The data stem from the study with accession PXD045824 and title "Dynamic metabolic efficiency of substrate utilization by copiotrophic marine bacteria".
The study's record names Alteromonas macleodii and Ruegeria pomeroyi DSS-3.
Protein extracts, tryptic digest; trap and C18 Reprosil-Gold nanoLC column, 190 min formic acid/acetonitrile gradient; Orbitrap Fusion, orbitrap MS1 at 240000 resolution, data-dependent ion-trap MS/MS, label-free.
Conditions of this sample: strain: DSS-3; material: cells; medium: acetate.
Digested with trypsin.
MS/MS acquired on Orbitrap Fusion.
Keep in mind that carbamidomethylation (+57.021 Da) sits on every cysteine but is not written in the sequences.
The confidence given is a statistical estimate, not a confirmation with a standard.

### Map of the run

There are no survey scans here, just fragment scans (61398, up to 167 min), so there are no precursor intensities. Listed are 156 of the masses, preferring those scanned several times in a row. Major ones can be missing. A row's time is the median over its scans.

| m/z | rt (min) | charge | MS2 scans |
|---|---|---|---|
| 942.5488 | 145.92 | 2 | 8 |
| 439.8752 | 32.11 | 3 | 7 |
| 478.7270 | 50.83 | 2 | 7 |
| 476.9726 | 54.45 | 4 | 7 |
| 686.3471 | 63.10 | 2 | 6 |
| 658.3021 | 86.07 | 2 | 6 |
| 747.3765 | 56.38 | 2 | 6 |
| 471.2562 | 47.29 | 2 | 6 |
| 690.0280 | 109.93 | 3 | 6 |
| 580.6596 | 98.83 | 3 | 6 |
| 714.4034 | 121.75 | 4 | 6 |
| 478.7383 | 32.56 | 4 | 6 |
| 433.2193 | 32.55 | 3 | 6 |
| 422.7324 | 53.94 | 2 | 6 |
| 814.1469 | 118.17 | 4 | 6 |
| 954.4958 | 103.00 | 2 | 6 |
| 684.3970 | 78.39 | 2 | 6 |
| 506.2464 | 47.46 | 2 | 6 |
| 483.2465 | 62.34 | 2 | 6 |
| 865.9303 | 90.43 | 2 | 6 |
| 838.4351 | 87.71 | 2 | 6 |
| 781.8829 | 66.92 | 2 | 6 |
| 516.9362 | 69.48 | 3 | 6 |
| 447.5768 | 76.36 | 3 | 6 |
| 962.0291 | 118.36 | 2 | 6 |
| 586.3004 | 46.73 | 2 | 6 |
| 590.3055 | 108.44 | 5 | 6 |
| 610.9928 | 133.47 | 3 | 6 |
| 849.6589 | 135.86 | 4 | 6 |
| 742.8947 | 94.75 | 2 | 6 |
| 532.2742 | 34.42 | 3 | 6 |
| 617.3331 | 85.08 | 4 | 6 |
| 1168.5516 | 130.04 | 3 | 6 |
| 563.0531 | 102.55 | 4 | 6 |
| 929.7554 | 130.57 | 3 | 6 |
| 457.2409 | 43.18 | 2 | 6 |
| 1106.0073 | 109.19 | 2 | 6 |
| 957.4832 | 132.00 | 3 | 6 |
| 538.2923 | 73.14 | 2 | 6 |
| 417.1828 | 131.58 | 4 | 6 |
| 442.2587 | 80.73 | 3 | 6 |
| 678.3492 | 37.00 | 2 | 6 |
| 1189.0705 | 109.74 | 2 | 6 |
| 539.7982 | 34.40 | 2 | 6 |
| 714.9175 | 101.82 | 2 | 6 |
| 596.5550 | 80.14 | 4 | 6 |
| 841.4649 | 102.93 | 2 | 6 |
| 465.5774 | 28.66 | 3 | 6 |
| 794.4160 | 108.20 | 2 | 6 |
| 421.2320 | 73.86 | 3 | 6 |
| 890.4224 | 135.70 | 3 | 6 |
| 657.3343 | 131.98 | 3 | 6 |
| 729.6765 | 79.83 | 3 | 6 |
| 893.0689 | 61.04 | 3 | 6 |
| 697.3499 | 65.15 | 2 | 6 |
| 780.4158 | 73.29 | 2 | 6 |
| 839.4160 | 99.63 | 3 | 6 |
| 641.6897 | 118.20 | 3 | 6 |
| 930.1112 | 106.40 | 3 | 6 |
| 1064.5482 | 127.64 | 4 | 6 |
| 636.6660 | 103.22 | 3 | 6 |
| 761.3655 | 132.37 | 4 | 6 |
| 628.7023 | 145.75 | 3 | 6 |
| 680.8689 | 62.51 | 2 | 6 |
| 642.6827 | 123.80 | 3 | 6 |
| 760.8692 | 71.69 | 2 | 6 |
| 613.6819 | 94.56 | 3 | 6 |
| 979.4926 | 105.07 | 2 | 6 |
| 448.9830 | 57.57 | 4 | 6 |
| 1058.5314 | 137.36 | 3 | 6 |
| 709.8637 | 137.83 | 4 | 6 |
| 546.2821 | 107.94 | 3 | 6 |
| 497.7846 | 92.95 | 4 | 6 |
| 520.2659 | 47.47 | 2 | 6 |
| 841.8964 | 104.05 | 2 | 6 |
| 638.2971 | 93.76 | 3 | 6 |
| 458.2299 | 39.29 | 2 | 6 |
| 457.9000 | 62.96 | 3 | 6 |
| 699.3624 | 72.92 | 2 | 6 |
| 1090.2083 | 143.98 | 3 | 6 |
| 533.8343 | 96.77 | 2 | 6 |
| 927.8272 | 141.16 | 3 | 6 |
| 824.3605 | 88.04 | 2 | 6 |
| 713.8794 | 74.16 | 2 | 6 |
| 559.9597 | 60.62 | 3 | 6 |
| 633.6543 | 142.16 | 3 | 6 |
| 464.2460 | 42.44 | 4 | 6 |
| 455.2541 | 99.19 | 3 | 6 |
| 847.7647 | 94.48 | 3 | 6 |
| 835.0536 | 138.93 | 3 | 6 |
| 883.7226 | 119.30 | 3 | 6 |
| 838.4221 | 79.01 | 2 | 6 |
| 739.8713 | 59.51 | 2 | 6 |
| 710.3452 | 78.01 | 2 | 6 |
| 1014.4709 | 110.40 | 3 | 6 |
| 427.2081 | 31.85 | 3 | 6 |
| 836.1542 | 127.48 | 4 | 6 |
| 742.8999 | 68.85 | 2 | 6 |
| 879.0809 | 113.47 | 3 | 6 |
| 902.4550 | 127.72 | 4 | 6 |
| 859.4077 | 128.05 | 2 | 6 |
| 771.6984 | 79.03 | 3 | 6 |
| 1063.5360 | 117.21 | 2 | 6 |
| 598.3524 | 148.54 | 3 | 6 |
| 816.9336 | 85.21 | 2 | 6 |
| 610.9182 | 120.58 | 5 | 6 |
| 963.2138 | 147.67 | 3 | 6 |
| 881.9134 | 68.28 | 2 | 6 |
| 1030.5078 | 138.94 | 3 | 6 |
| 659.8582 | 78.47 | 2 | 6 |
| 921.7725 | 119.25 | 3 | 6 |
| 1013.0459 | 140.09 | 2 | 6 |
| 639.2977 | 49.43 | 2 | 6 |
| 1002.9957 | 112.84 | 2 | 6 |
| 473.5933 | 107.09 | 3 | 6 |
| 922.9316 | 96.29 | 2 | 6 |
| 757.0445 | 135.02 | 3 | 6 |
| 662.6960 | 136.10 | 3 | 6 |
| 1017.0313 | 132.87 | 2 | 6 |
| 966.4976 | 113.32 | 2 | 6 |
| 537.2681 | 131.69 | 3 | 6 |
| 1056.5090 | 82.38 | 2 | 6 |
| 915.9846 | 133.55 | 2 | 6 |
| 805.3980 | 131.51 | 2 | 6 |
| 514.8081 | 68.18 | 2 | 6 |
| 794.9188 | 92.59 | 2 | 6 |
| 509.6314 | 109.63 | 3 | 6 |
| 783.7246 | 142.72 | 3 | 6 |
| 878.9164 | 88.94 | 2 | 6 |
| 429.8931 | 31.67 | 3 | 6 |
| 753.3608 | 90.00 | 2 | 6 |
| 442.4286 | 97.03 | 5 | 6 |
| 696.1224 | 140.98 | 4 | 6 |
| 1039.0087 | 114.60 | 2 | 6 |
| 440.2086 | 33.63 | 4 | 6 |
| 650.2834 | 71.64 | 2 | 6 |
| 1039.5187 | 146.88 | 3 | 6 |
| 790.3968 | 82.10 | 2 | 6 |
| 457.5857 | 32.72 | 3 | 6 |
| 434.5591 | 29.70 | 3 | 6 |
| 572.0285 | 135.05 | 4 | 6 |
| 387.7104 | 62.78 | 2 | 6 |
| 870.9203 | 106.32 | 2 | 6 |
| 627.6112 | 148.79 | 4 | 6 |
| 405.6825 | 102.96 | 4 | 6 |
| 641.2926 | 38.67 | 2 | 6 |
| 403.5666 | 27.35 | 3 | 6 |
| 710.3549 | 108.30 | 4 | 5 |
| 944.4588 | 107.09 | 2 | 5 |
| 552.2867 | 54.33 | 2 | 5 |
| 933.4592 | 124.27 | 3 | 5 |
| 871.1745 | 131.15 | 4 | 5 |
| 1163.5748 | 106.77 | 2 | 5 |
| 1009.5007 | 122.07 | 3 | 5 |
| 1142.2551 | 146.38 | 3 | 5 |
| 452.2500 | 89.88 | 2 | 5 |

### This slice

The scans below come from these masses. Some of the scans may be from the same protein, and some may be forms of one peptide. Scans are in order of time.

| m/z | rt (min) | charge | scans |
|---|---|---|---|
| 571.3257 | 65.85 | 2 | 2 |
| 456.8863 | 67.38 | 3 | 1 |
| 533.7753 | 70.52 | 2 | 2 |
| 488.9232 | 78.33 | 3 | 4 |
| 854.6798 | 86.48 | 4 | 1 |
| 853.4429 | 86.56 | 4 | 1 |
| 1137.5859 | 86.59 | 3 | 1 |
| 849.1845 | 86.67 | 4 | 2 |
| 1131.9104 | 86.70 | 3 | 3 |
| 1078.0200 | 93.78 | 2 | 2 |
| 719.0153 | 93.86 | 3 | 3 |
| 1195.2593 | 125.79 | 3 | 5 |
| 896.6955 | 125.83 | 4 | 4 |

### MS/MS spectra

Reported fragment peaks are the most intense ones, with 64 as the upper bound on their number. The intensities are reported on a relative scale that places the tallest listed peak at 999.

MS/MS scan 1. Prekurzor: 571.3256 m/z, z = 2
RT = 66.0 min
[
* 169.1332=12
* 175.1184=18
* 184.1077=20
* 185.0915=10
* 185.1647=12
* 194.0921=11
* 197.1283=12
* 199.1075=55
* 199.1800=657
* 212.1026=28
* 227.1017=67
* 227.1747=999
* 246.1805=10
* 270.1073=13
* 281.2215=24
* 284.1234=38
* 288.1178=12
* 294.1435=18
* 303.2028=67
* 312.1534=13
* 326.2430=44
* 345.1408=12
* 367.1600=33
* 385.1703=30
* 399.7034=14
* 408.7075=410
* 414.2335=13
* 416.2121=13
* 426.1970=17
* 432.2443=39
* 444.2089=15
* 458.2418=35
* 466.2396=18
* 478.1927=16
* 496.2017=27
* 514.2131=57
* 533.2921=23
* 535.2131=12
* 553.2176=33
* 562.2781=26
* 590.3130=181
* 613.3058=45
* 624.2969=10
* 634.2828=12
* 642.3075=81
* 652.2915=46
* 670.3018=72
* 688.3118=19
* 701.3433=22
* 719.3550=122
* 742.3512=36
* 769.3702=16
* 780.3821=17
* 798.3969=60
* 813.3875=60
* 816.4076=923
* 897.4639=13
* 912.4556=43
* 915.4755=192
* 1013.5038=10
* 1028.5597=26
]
Potential peptides:
#1 ILVPEGTEGVK (prob. 99%)
Source protein: Acetyltransferase component of pyruvate dehydrogenase complex (pdhC, Q5LR87)
Peak annotations:
227.1747  b2
816.4076  y8
199.1800  a2
408.7075  y8^2+
915.4755  y9
590.3130  y6
719.3550  y7
227.1017  internal-PE
303.2028  y3
798.3969  y8-H2O
514.2131  internal-PEGTE
199.1075  internal-PE-CO
326.2430  b3
432.2443  y4
284.1234  internal-PEG
458.2418  y9^2+
385.1703  internal-PEGT
1028.5597  y10
533.2921  y5
701.3433  y7-H2O
399.7034  y8-H2O^2+
897.4639  y9-H2O
414.2335  y4-H2O
270.1073  internal-EGT-H2O
197.1283  internal-VP
169.1332  internal-VP-CO
288.1178  internal-EGT
345.1408  internal-GTEG
246.1805  y2
Likely also present: QTVAEFYQR/2 at m/z 571.28, with y1 175.1184, y3 466.2396, y4 613.3058, y5 742.3512, y6 813.3875, y7 912.4556, y8 1013.5038

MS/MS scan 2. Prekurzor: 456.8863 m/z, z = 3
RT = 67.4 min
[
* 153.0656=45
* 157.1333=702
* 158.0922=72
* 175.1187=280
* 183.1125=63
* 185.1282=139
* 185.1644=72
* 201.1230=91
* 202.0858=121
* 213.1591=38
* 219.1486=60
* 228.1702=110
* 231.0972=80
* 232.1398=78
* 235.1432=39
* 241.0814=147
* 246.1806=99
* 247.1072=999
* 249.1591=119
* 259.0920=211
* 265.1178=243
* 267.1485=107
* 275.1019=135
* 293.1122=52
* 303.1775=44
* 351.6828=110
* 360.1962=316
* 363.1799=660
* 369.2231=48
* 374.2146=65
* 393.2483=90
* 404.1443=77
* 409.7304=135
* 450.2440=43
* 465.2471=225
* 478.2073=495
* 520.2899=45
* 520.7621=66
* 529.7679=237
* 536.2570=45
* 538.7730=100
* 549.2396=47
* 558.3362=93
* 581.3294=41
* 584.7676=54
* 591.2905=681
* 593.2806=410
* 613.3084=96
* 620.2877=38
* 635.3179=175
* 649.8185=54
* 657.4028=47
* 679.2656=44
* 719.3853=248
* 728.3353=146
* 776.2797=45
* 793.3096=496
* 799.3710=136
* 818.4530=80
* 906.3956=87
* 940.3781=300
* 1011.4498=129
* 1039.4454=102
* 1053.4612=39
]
Potential peptides:
#1 EYEEVKLDGMR (prob. 99%)
Source protein: Acetyltransferase component of pyruvate dehydrogenase complex (pdhC, Q5LR87)
Peak annotations:
591.2905  y5
363.1799  y3
478.2073  y4
360.1962  y6^2+
175.1187  y1
719.3853  y6
265.1178  a2
529.7679  y9-H2O^2+
465.2471  y8-H2O^2+
259.0920  internal-EE
241.0814  internal-EE-H2O
275.1019  b2-H2O
409.7304  y7^2+
228.1702  internal-VK
351.6828  y6-NH3^2+
538.7730  y9^2+
231.0972  internal-EE-CO
818.4530  y7
404.1443  b3-H2O
158.0922  y1-NH3
293.1122  b2

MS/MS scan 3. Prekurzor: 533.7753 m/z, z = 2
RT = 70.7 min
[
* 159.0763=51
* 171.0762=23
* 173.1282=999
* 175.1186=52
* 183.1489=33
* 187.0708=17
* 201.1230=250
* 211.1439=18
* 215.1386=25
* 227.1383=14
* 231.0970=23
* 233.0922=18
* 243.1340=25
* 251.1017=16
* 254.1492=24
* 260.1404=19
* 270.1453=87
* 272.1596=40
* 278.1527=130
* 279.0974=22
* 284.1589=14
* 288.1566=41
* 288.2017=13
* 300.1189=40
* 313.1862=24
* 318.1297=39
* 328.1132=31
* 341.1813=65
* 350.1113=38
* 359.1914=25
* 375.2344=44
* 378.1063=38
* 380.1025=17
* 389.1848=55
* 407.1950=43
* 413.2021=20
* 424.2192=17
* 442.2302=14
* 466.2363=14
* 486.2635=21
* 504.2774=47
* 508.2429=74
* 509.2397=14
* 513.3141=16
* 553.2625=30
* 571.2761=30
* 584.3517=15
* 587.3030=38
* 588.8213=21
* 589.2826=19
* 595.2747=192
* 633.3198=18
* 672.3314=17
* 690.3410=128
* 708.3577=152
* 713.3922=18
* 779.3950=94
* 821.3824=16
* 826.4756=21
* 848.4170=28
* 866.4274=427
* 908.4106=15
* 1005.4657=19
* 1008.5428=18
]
Potential peptides:
#1 SLSALSTEMK (prob. 99%)
Source protein: Acetyltransferase component of pyruvate dehydrogenase complex (pdhC, Q5LR87)
Peak annotations:
173.1282  a2
866.4274  y8
201.1230  b2
595.2747  y5
708.3577  y6
278.1527  y2
690.3410  y6-H2O
779.3950  y7
270.1453  b3-H2O
508.2429  y4
341.1813  b4-H2O
389.1848  y3-H2O
159.0763  internal-SA
407.1950  y3
288.1566  b3
272.1596  internal-LSA
300.1189  internal-STE-H2O
318.1297  internal-STE
848.4170  y8-H2O
359.1914  b4
254.1492  internal-LSA-H2O
231.0970  internal-TE
260.1404  y2-H2O

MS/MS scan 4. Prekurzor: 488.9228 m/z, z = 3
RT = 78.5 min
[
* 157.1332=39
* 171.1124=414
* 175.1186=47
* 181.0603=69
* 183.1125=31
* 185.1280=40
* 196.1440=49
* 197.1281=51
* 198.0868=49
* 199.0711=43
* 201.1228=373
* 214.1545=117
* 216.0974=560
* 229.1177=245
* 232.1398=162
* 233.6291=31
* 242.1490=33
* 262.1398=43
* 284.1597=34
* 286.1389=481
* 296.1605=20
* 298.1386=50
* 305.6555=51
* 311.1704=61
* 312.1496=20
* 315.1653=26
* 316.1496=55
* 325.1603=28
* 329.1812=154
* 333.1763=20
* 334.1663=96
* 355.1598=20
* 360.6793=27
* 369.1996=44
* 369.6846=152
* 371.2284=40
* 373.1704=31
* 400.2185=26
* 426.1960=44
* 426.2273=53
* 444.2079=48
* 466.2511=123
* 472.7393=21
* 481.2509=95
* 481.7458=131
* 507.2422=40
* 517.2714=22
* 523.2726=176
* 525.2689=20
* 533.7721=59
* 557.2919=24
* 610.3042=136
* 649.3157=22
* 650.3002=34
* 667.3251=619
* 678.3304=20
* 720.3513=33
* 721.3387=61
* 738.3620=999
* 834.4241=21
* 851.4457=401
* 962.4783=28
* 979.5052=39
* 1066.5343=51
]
Potential peptides:
#1 GLDLSQIAGSGPHGR (prob. 99%)
Source protein: Acetyltransferase component of pyruvate dehydrogenase complex (pdhC, Q5LR87)
Peak annotations:
738.3620  y8
667.3251  y7
216.0974  internal-SQ
286.1389  b3
171.1124  b2
851.4457  y9
201.1228  internal-LS
229.1177  internal-LD
523.2726  y5
232.1398  y2
329.1812  internal-LSQ
369.6846  y8^2+
610.3042  y6
481.7458  y10-NH3^2+
466.2511  y4
214.1545  internal-QI-CO
334.1663  y7^2+
481.2509  y10-H2O^2+
311.1704  internal-LSQ-H2O
721.3387  y8-NH3
533.7721  y11^2+
316.1496  internal-DLS
426.2273  y9^2+
1066.5343  y11
305.6555  y6^2+
298.1386  internal-DLS-H2O
198.0868  internal-SQ-H2O
444.2079  internal-DLSQ
175.1186  y1
369.1996  y3
262.1398  y5^2+
185.1280  internal-IA
979.5052  y10
157.1332  internal-IA-CO
650.3002  y7-NH3
720.3513  y8-H2O
242.1490  internal-QI
233.6291  y4^2+
183.1125  internal-LS-H2O
962.4783  y10-NH3
325.1603  y7-H2O^2+
360.6793  y8-H2O^2+
400.2185  internal-SQIA
649.3157  y7-H2O
834.4241  y9-NH3

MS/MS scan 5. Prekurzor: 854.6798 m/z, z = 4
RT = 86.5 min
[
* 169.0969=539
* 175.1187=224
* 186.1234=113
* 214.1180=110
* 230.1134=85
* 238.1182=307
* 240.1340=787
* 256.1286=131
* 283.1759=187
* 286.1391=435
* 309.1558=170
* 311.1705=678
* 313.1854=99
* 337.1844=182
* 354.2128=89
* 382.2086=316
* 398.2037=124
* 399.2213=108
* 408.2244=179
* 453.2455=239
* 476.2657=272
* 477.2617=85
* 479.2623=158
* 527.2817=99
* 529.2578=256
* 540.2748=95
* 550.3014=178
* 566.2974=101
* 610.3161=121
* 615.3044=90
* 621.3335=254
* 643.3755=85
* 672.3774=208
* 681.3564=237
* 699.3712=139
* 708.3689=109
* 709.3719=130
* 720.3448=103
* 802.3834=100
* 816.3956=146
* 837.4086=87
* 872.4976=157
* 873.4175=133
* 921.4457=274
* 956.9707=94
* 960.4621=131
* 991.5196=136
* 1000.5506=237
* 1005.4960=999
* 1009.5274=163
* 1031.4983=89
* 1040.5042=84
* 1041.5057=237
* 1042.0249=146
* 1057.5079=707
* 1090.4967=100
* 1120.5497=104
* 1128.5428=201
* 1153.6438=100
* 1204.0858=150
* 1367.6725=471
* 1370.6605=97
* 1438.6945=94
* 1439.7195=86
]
Potential peptides: no peptide assigned

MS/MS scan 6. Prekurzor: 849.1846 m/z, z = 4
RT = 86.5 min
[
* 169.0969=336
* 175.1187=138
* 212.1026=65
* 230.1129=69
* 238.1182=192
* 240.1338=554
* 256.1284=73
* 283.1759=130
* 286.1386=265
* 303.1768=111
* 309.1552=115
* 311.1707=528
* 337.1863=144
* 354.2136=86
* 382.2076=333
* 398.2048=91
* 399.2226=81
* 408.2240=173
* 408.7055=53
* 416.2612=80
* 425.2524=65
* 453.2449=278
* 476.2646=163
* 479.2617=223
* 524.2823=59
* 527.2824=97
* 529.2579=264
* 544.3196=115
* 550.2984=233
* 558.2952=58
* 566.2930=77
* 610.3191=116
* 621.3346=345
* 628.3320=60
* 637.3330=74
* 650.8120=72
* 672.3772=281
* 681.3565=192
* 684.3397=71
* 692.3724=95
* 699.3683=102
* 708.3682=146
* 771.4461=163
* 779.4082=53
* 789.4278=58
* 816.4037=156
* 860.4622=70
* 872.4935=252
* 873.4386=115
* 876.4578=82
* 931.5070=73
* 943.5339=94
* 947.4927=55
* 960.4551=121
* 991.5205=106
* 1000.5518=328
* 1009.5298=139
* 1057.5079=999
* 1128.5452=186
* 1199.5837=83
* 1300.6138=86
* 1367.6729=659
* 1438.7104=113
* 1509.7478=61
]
Potential peptides:
#1 ADVIGATAPAAAPASAAPAPAAAAAPAAAPSGPGADMVAR (prob. 90%)
Source protein: Acetyltransferase component of pyruvate dehydrogenase complex (pdhC, Q5LR87)
Peak annotations:
1057.5079  y11
1367.6729  y15
240.1338  internal-APA
311.1707  internal-APAA
382.2076  internal-PAAAA
453.2449  internal-PAAAAA
286.1386  b3
529.2579  y11^2+
479.2617  internal-PAAAPA
238.1182  internal-PAS-H2O
681.3565  b8-H2O
1128.5452  y12
408.2240  internal-PAAAP
476.2646  y4
816.4037  y8
337.1863  internal-APAP
1009.5298  b12
175.1187  y1
960.4551  y10
610.3191  b7-H2O
1438.7104  y16
991.5205  b12-H2O
699.3683  b8
527.2824  b6
398.2048  internal-PASAA
1199.5837  y13
399.2226  b4
256.1284  internal-PAS
684.3397  y15^2+
230.1129  internal-GAT
212.1026  internal-GPG
1509.7478  y17
628.3320  b7
408.7055  y8^2+

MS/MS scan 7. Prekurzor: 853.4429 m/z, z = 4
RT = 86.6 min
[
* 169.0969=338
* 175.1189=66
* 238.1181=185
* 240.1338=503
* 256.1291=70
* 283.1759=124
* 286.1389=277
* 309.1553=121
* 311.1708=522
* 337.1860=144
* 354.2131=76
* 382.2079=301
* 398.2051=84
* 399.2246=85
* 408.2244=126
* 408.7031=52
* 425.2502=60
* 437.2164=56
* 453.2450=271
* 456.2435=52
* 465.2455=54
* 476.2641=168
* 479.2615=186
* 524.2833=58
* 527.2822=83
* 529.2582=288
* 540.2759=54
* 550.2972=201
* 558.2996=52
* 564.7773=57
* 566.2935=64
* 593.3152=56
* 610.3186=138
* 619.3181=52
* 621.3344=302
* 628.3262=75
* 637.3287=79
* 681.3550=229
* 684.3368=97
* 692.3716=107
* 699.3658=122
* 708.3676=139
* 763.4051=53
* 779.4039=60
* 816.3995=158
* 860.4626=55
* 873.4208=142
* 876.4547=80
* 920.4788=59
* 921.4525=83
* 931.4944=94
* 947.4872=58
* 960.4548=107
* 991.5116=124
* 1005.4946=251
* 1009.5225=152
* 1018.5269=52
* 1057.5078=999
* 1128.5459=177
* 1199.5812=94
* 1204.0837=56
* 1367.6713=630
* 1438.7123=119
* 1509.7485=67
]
Potential peptides:
#1 ADVIGATAPAAAP[+15.9949]ASAAPAPAAAAAPAAAPSGPGADMVAR isolated at M+1 (prob. 30%)
#2 ADVIGATAPAAAPASAAP[+15.9949]APAAAAAPAAAPSGPGADMVAR isolated at M+1 (prob. 30%)
#3 ADVIGATAPAAAPASAAPAP[+15.9949]AAAAAPAAAPSGPGADMVAR isolated at M+1 (prob. 30%)
Positional isomers that this scan does not fully resolve.
Source protein: Acetyltransferase component of pyruvate dehydrogenase complex (pdhC, Q5LR87)
Peak annotations, assuming the first:
1057.5078  y11
1367.6713  y15
311.1708  internal-APAA
240.1338  internal-APA
169.0969  internal-AP
382.2079  internal-PAAAA
529.2582  y11^2+
286.1389  b3
453.2450  internal-PAAAAA
681.3550  b8-H2O
479.2615  internal-PAPAAA
1128.5459  y12
476.2641  y4
816.3995  y8
1009.5225  b12
337.1860  internal-APAP
873.4208  y9
610.3186  b7-H2O
408.2244  internal-PAPAA
991.5116  b12-H2O
699.3658  b8
1438.7123  y16
960.4548  y10
684.3368  y15^2+
1199.5812  y13
399.2246  b4
527.2822  b6
628.3262  b7
256.1291  internal-AAP[+15.9949]
1509.7485  y17
175.1189  y1
920.4788  b11-H2O
564.7773  y12^2+
437.2164  y9^2+
408.7031  y8^2+
456.2435  b5

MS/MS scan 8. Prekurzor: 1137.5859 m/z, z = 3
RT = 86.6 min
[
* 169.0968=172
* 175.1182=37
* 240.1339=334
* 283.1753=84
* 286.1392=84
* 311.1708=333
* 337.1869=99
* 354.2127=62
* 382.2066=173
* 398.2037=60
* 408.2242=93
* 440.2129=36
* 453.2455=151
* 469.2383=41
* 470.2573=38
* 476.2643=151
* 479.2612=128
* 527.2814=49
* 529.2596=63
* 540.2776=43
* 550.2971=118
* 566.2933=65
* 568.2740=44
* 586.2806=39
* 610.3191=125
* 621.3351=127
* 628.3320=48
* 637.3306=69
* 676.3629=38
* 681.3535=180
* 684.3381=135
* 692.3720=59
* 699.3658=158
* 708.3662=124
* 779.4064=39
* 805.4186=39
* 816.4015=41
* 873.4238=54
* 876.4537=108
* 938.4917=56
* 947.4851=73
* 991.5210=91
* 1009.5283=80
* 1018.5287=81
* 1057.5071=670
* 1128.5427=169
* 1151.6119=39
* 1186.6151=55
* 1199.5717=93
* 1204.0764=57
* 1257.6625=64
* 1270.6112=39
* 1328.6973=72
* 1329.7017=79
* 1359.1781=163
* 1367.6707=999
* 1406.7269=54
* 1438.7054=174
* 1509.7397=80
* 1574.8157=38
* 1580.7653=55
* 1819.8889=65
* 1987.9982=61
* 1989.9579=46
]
Potential peptides:
#1 ADVIGATAPAAAPASAAPAP[+15.9949]AAAAAPAAAPSGPGADMVAR isolated at M+1 (prob. 60%)
#2 ADVIGATAPAAAPASAAP[+15.9949]APAAAAAPAAAPSGPGADMVAR isolated at M+1 (prob. 20%)
#3 ADVIGATAPAAAP[+15.9949]ASAAPAPAAAAAPAAAPSGPGADMVAR isolated at M+1 (prob. 5%)
Positional isomers that this scan does not fully resolve.
Source protein: Acetyltransferase component of pyruvate dehydrogenase complex (pdhC, Q5LR87)
Peak annotations, assuming the first:
1367.6707  y15
1057.5071  y11
240.1339  internal-APA
311.1708  internal-APAA
681.3535  b8-H2O
1438.7054  y16
169.0968  internal-AP
1128.5427  y12
699.3658  b8
476.2643  y4
684.3381  y15^2+
479.2612  internal-PAAAPA
610.3191  b7-H2O
1199.5717  y13
408.2242  internal-PAAAP
991.5210  b12-H2O
286.1392  b3
1509.7397  y17
1009.5283  b12
529.2596  y11^2+
398.2037  internal-PASAA
938.4917  b11
1406.7269  b17
873.4238  y9
527.2814  b6
628.3320  b7
816.4015  y8
469.2383  internal-P[+15.9949]AAAAA
1270.6112  y14
1574.8157  b19
175.1182  y1

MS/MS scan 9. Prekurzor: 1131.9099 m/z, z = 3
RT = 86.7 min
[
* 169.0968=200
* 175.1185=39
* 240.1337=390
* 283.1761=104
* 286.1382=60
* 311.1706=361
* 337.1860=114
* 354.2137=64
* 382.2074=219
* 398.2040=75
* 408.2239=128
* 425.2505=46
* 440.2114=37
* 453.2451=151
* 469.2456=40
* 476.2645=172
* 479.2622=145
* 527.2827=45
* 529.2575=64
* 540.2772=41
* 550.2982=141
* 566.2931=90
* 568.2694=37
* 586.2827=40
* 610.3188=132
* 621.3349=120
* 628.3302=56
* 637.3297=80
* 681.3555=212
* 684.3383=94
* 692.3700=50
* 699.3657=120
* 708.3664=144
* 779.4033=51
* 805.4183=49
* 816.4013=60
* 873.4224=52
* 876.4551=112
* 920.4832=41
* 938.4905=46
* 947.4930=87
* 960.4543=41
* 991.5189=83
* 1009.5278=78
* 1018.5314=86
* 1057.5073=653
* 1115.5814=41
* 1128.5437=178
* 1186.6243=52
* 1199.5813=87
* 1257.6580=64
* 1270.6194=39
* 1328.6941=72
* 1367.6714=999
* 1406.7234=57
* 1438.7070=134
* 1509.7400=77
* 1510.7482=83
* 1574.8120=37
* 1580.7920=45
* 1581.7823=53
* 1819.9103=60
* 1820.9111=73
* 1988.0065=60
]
Same neutral mass as scan 6, in a different charge state and at about the same time. The peaks in common include that scan's y11, y11^2+, y12, y13, y15, y15^2+, y16 and y17.
Potential peptides:
#1 ADVIGATAPAAAPASAAPAPAAAAAPAAAPSGPGADMVAR (prob. 99%)
Source protein: Acetyltransferase component of pyruvate dehydrogenase complex (pdhC, Q5LR87)
Peak annotations:
1367.6714  y15
1057.5073  y11
240.1337  internal-APA
311.1706  internal-APAA
382.2074  internal-PAAAA
681.3555  b8-H2O
169.0968  internal-AP
1128.5437  y12
476.2645  y4
453.2451  internal-PAAAAA
479.2622  internal-PAAAPA
1438.7070  y16
610.3188  b7-H2O
408.2239  internal-PAAAP
699.3657  b8
337.1860  internal-APAP
684.3383  y15^2+
1199.5813  y13
991.5189  b12-H2O
1510.7482  y17 isotope
1009.5278  b12
1509.7400  y17
398.2040  internal-PASAA
1820.9111  y21 isotope
529.2575  y11^2+
286.1382  b3
816.4013  y8
1988.0065  y23
1819.9103  y21
1406.7234  b17
628.3302  b7
1581.7823  y18 isotope
873.4224  y9
938.4905  b11
1580.7920  y18
527.2827  b6
960.4543  y10
920.4832  b11-H2O
175.1185  y1
1270.6194  y14
1574.8120  b19

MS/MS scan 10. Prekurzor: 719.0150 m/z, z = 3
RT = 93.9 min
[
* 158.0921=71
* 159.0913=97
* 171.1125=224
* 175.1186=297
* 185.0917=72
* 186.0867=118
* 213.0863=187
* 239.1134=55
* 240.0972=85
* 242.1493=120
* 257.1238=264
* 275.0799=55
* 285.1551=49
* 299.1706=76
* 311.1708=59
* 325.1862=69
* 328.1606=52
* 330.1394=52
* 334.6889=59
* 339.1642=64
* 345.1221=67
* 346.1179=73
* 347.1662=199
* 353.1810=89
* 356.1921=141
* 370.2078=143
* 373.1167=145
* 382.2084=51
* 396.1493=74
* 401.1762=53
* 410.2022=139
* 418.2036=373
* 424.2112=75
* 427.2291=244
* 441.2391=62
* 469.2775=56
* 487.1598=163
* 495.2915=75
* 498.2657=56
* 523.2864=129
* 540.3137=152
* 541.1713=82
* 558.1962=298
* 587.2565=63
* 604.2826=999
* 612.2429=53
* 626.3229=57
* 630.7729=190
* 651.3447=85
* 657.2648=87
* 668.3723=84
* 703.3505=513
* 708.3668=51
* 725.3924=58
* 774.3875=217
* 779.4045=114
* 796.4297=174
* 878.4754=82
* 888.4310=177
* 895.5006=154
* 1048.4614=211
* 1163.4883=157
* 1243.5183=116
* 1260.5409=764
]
Potential peptides:
#1 AVANALQQVPDCNAVWAGDR (prob. 99%)
Source protein: Acetyltransferase component of pyruvate dehydrogenase complex (pdhC, Q5LR87)
Peak annotations:
604.2826  y5
1260.5409  y11
703.3505  y6
418.2036  y4
558.1962  internal-PDCNA
175.1186  y1
257.1238  internal-QQ
427.2291  b5
171.1125  b2
774.3875  y7
1048.4614  y9
347.1662  y3
630.7729  y11^2+
213.0863  internal-PD
888.4310  y8
796.4297  b8
487.1598  internal-PDCN
1163.4883  y10
895.5006  b9
540.3137  b6
373.1167  internal-PDC
370.2078  internal-LQQ
356.1921  b4
410.2022  b5-NH3
523.2864  b6-NH3
242.1493  b3
186.0867  internal-AN
1243.5183  y11-NH3
779.4045  b8-NH3
159.0913  W immonium
657.2648  internal-PDCNAV
651.3447  b7-NH3
668.3723  b7
878.4754  b9-NH3
299.1706  internal-NAL
346.1179  internal-CNA
185.0917  internal-PD-CO
158.0921  y1-NH3
325.1862  internal-QVP
339.1642  b4-NH3
587.2565  y5-NH3
469.2775  internal-LQQV
275.0799  internal-CN
401.1762  y4-NH3
330.1394  y3-NH3
285.1551  internal-VAN

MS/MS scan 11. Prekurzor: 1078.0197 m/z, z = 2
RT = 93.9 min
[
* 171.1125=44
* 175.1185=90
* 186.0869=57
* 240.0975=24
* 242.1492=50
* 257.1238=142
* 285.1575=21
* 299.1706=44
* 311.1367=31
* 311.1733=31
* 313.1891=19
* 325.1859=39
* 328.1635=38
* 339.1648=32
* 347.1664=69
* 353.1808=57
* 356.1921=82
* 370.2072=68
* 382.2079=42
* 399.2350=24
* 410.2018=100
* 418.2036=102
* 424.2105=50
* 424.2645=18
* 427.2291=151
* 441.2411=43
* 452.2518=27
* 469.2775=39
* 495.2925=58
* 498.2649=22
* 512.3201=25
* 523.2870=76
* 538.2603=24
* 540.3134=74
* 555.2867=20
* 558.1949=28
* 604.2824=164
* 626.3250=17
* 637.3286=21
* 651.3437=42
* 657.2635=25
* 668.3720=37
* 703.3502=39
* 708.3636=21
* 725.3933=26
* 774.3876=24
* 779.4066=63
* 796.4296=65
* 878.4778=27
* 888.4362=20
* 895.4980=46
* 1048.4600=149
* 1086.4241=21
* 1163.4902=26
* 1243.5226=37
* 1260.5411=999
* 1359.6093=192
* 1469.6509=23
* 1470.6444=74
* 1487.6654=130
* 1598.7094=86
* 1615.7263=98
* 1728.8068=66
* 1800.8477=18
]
The same neutral mass as scan 10, at another charge and at about the same time. Shared peaks include scan 10's y4, y5, y6, y7, y8, y9, y10 and y11.
Potential peptides:
#1 AVANALQQVPDCNAVWAGDR (prob. 99%)
Source protein: Acetyltransferase component of pyruvate dehydrogenase complex (pdhC, Q5LR87)
Peak annotations:
1260.5411  y11
1359.6093  y12
604.2824  y5
427.2291  b5
1048.4600  y9
257.1238  internal-QQ
1487.6654  y13
418.2036  y4
410.2018  b5-NH3
1615.7263  y14
175.1185  y1
1598.7094  y14-NH3
356.1921  b4
523.2870  b6-NH3
1470.6444  y13-NH3
540.3134  b6
347.1664  y3
370.2072  internal-LQQ
1728.8068  y15
796.4296  b8
779.4066  b8-NH3
186.0869  internal-AN
242.1492  b3
895.4980  b9
171.1125  b2
299.1706  internal-NAL
441.2411  internal-ALQQ
651.3437  b7-NH3
703.3502  y6
325.1859  internal-QVP
469.2775  internal-LQQV
668.3720  b7
1243.5226  y11-NH3
339.1648  b4-NH3
558.1949  internal-PDCNA
878.4778  b9-NH3
1163.4902  y10
657.2635  internal-PDCNAV
512.3201  a6
774.3876  y7
399.2350  a5
1469.6509  y13-H2O
285.1575  internal-VAN
888.4362  y8
313.1891  internal-ALQ

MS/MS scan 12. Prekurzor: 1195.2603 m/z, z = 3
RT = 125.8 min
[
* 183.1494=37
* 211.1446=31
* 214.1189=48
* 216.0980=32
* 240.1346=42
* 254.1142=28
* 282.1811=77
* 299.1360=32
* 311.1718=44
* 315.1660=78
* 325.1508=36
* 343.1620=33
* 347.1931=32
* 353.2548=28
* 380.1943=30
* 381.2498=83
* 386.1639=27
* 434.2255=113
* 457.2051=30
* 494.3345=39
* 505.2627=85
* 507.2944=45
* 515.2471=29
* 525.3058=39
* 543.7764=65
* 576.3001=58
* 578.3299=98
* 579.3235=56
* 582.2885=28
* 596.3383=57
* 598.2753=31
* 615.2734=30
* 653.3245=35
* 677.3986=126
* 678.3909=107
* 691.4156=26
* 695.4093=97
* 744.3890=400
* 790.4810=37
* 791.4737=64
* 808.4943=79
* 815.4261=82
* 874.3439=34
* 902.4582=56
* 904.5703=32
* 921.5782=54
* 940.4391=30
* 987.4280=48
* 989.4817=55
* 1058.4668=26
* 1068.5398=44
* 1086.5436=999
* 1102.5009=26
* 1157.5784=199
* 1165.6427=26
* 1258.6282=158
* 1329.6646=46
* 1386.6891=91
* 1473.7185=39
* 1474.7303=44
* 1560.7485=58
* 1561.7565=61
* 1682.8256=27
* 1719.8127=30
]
Potential peptides:
#1 VNTPIAVLLDEGESAGDIASASSGATAPSSAPAAASAEK (prob. 99%)
Source protein: Acetyltransferase component of pyruvate dehydrogenase complex (pdhC, Q5LR87)
Peak annotations:
1086.5436  y12
744.3890  y8
1157.5784  y13
1258.6282  y14
677.3986  b7-H2O
434.2255  y4
578.3299  b6-H2O
695.4093  b7
1386.6891  y16
505.2627  y5
381.2498  internal-PIAV
815.4261  y9
808.4943  b8
315.1660  b3
282.1811  internal-PIA
543.7764  y12^2+
791.4737  b8-NH3
1561.7565  y18 isotope
576.3001  y6
1560.7485  y18
596.3383  b6
902.4582  y10
989.4817  y11
921.5782  b9
214.1189  b2
1329.6646  y15
507.2944  b5-H2O
1068.5398  y12-H2O
1474.7303  y17 isotope
311.1718  internal-APAA
240.1346  internal-APA
525.3058  b5
1473.7185  y17
494.3345  internal-PIAVL
790.4810  b8-H2O
183.1494  internal-PI-CO
343.1620  internal-APSS
216.0980  internal-NT
347.1931  y3
211.1446  internal-PI
1165.6427  b11

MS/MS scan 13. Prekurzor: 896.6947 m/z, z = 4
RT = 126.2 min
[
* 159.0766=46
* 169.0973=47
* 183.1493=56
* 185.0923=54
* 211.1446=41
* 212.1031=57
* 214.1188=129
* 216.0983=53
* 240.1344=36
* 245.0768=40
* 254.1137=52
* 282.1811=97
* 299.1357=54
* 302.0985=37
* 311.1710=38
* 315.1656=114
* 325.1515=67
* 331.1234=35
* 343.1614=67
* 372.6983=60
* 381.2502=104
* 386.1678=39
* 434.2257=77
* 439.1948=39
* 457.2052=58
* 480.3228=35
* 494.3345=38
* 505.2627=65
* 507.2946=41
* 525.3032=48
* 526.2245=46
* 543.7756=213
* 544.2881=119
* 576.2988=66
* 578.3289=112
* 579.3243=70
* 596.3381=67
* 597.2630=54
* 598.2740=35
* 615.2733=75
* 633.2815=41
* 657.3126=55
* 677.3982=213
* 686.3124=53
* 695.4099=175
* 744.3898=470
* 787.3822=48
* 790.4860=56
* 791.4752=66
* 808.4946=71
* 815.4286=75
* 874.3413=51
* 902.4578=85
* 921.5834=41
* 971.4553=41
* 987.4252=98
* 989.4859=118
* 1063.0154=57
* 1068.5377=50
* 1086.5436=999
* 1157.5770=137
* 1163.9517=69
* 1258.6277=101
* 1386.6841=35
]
The same neutral mass as scan 12, in a different charge state and at about the same time. Shared peaks include scan 12's y9, y10, y11, y12, y12^2+, y13, y14 and y16.
Potential peptides:
#1 VNTPIAVLLDEGESAGDIASASSGATAPSSAPAAASAEK (prob. 90%)
Source protein: Acetyltransferase component of pyruvate dehydrogenase complex (pdhC, Q5LR87)
Peak annotations:
1086.5436  y12
744.3898  y8
543.7756  y12^2+
677.3982  b7-H2O
695.4099  b7
1157.5770  y13
214.1188  b2
989.4859  y11
315.1656  b3
578.3289  b6-H2O
381.2502  internal-PIAV
1258.6277  y14
282.1811  internal-PIA
902.4578  y10
434.2257  y4
815.4286  y9
808.4946  b8
343.1614  internal-APSS
596.3381  b6
576.2988  y6
505.2627  y5
372.6983  y8^2+
790.4860  b8-H2O
183.1493  internal-PI-CO
185.0923  internal-PS
216.0983  internal-NT
1068.5377  y12-H2O
525.3032  b5
169.0973  internal-AP
159.0766  internal-SA
921.5834  b9
211.1446  internal-PI
507.2946  b5-H2O
245.0768  internal-DE
494.3345  internal-PIAVL
311.1710  internal-APAA
302.0985  internal-DEG
240.1344  internal-APA
1386.6841  y16
331.1234  internal-SAGD

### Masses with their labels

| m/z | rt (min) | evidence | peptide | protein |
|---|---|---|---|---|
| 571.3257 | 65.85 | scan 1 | ILVPEGTEGVK | pdhC |
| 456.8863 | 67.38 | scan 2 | EYEEVKLDGMR | pdhC |
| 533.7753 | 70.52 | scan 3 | SLSALSTEMK | pdhC |
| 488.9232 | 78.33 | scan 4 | GLDLSQIAGSGPHGR | pdhC |
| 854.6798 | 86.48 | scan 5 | no label | - |
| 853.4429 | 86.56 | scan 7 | ADVIGATAPAAAP[+15.9949]ASAAPAPAAAAAPAAAPSGPGADMVAR isolated at M+1 (site uncertain) | pdhC |
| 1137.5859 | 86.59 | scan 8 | ADVIGATAPAAAPASAAPAP[+15.9949]AAAAAPAAAPSGPGADMVAR isolated at M+1 (site uncertain) | pdhC |
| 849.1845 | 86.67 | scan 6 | ADVIGATAPAAAPASAAPAPAAAAAPAAAPSGPGADMVAR | pdhC |
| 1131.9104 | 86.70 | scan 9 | ADVIGATAPAAAPASAAPAPAAAAAPAAAPSGPGADMVAR | pdhC |
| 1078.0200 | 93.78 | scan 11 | AVANALQQVPDCNAVWAGDR | pdhC |
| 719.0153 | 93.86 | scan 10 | AVANALQQVPDCNAVWAGDR | pdhC |
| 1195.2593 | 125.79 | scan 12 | VNTPIAVLLDEGESAGDIASASSGATAPSSAPAAASAEK | pdhC |
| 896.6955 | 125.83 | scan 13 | VNTPIAVLLDEGESAGDIASASSGATAPSSAPAAASAEK | pdhC |

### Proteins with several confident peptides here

- Scans 1, 2, 3, 4, 6, 7, 8, 9, 10, 11, 12 and 13: 7 peptides of Acetyltransferase component of pyruvate dehydrogenase complex (pdhC, Q5LR87). These scans cover residues 59-108, 146-160, 164-203, 209-219, 274-293 and 324-333 of its 437 residues.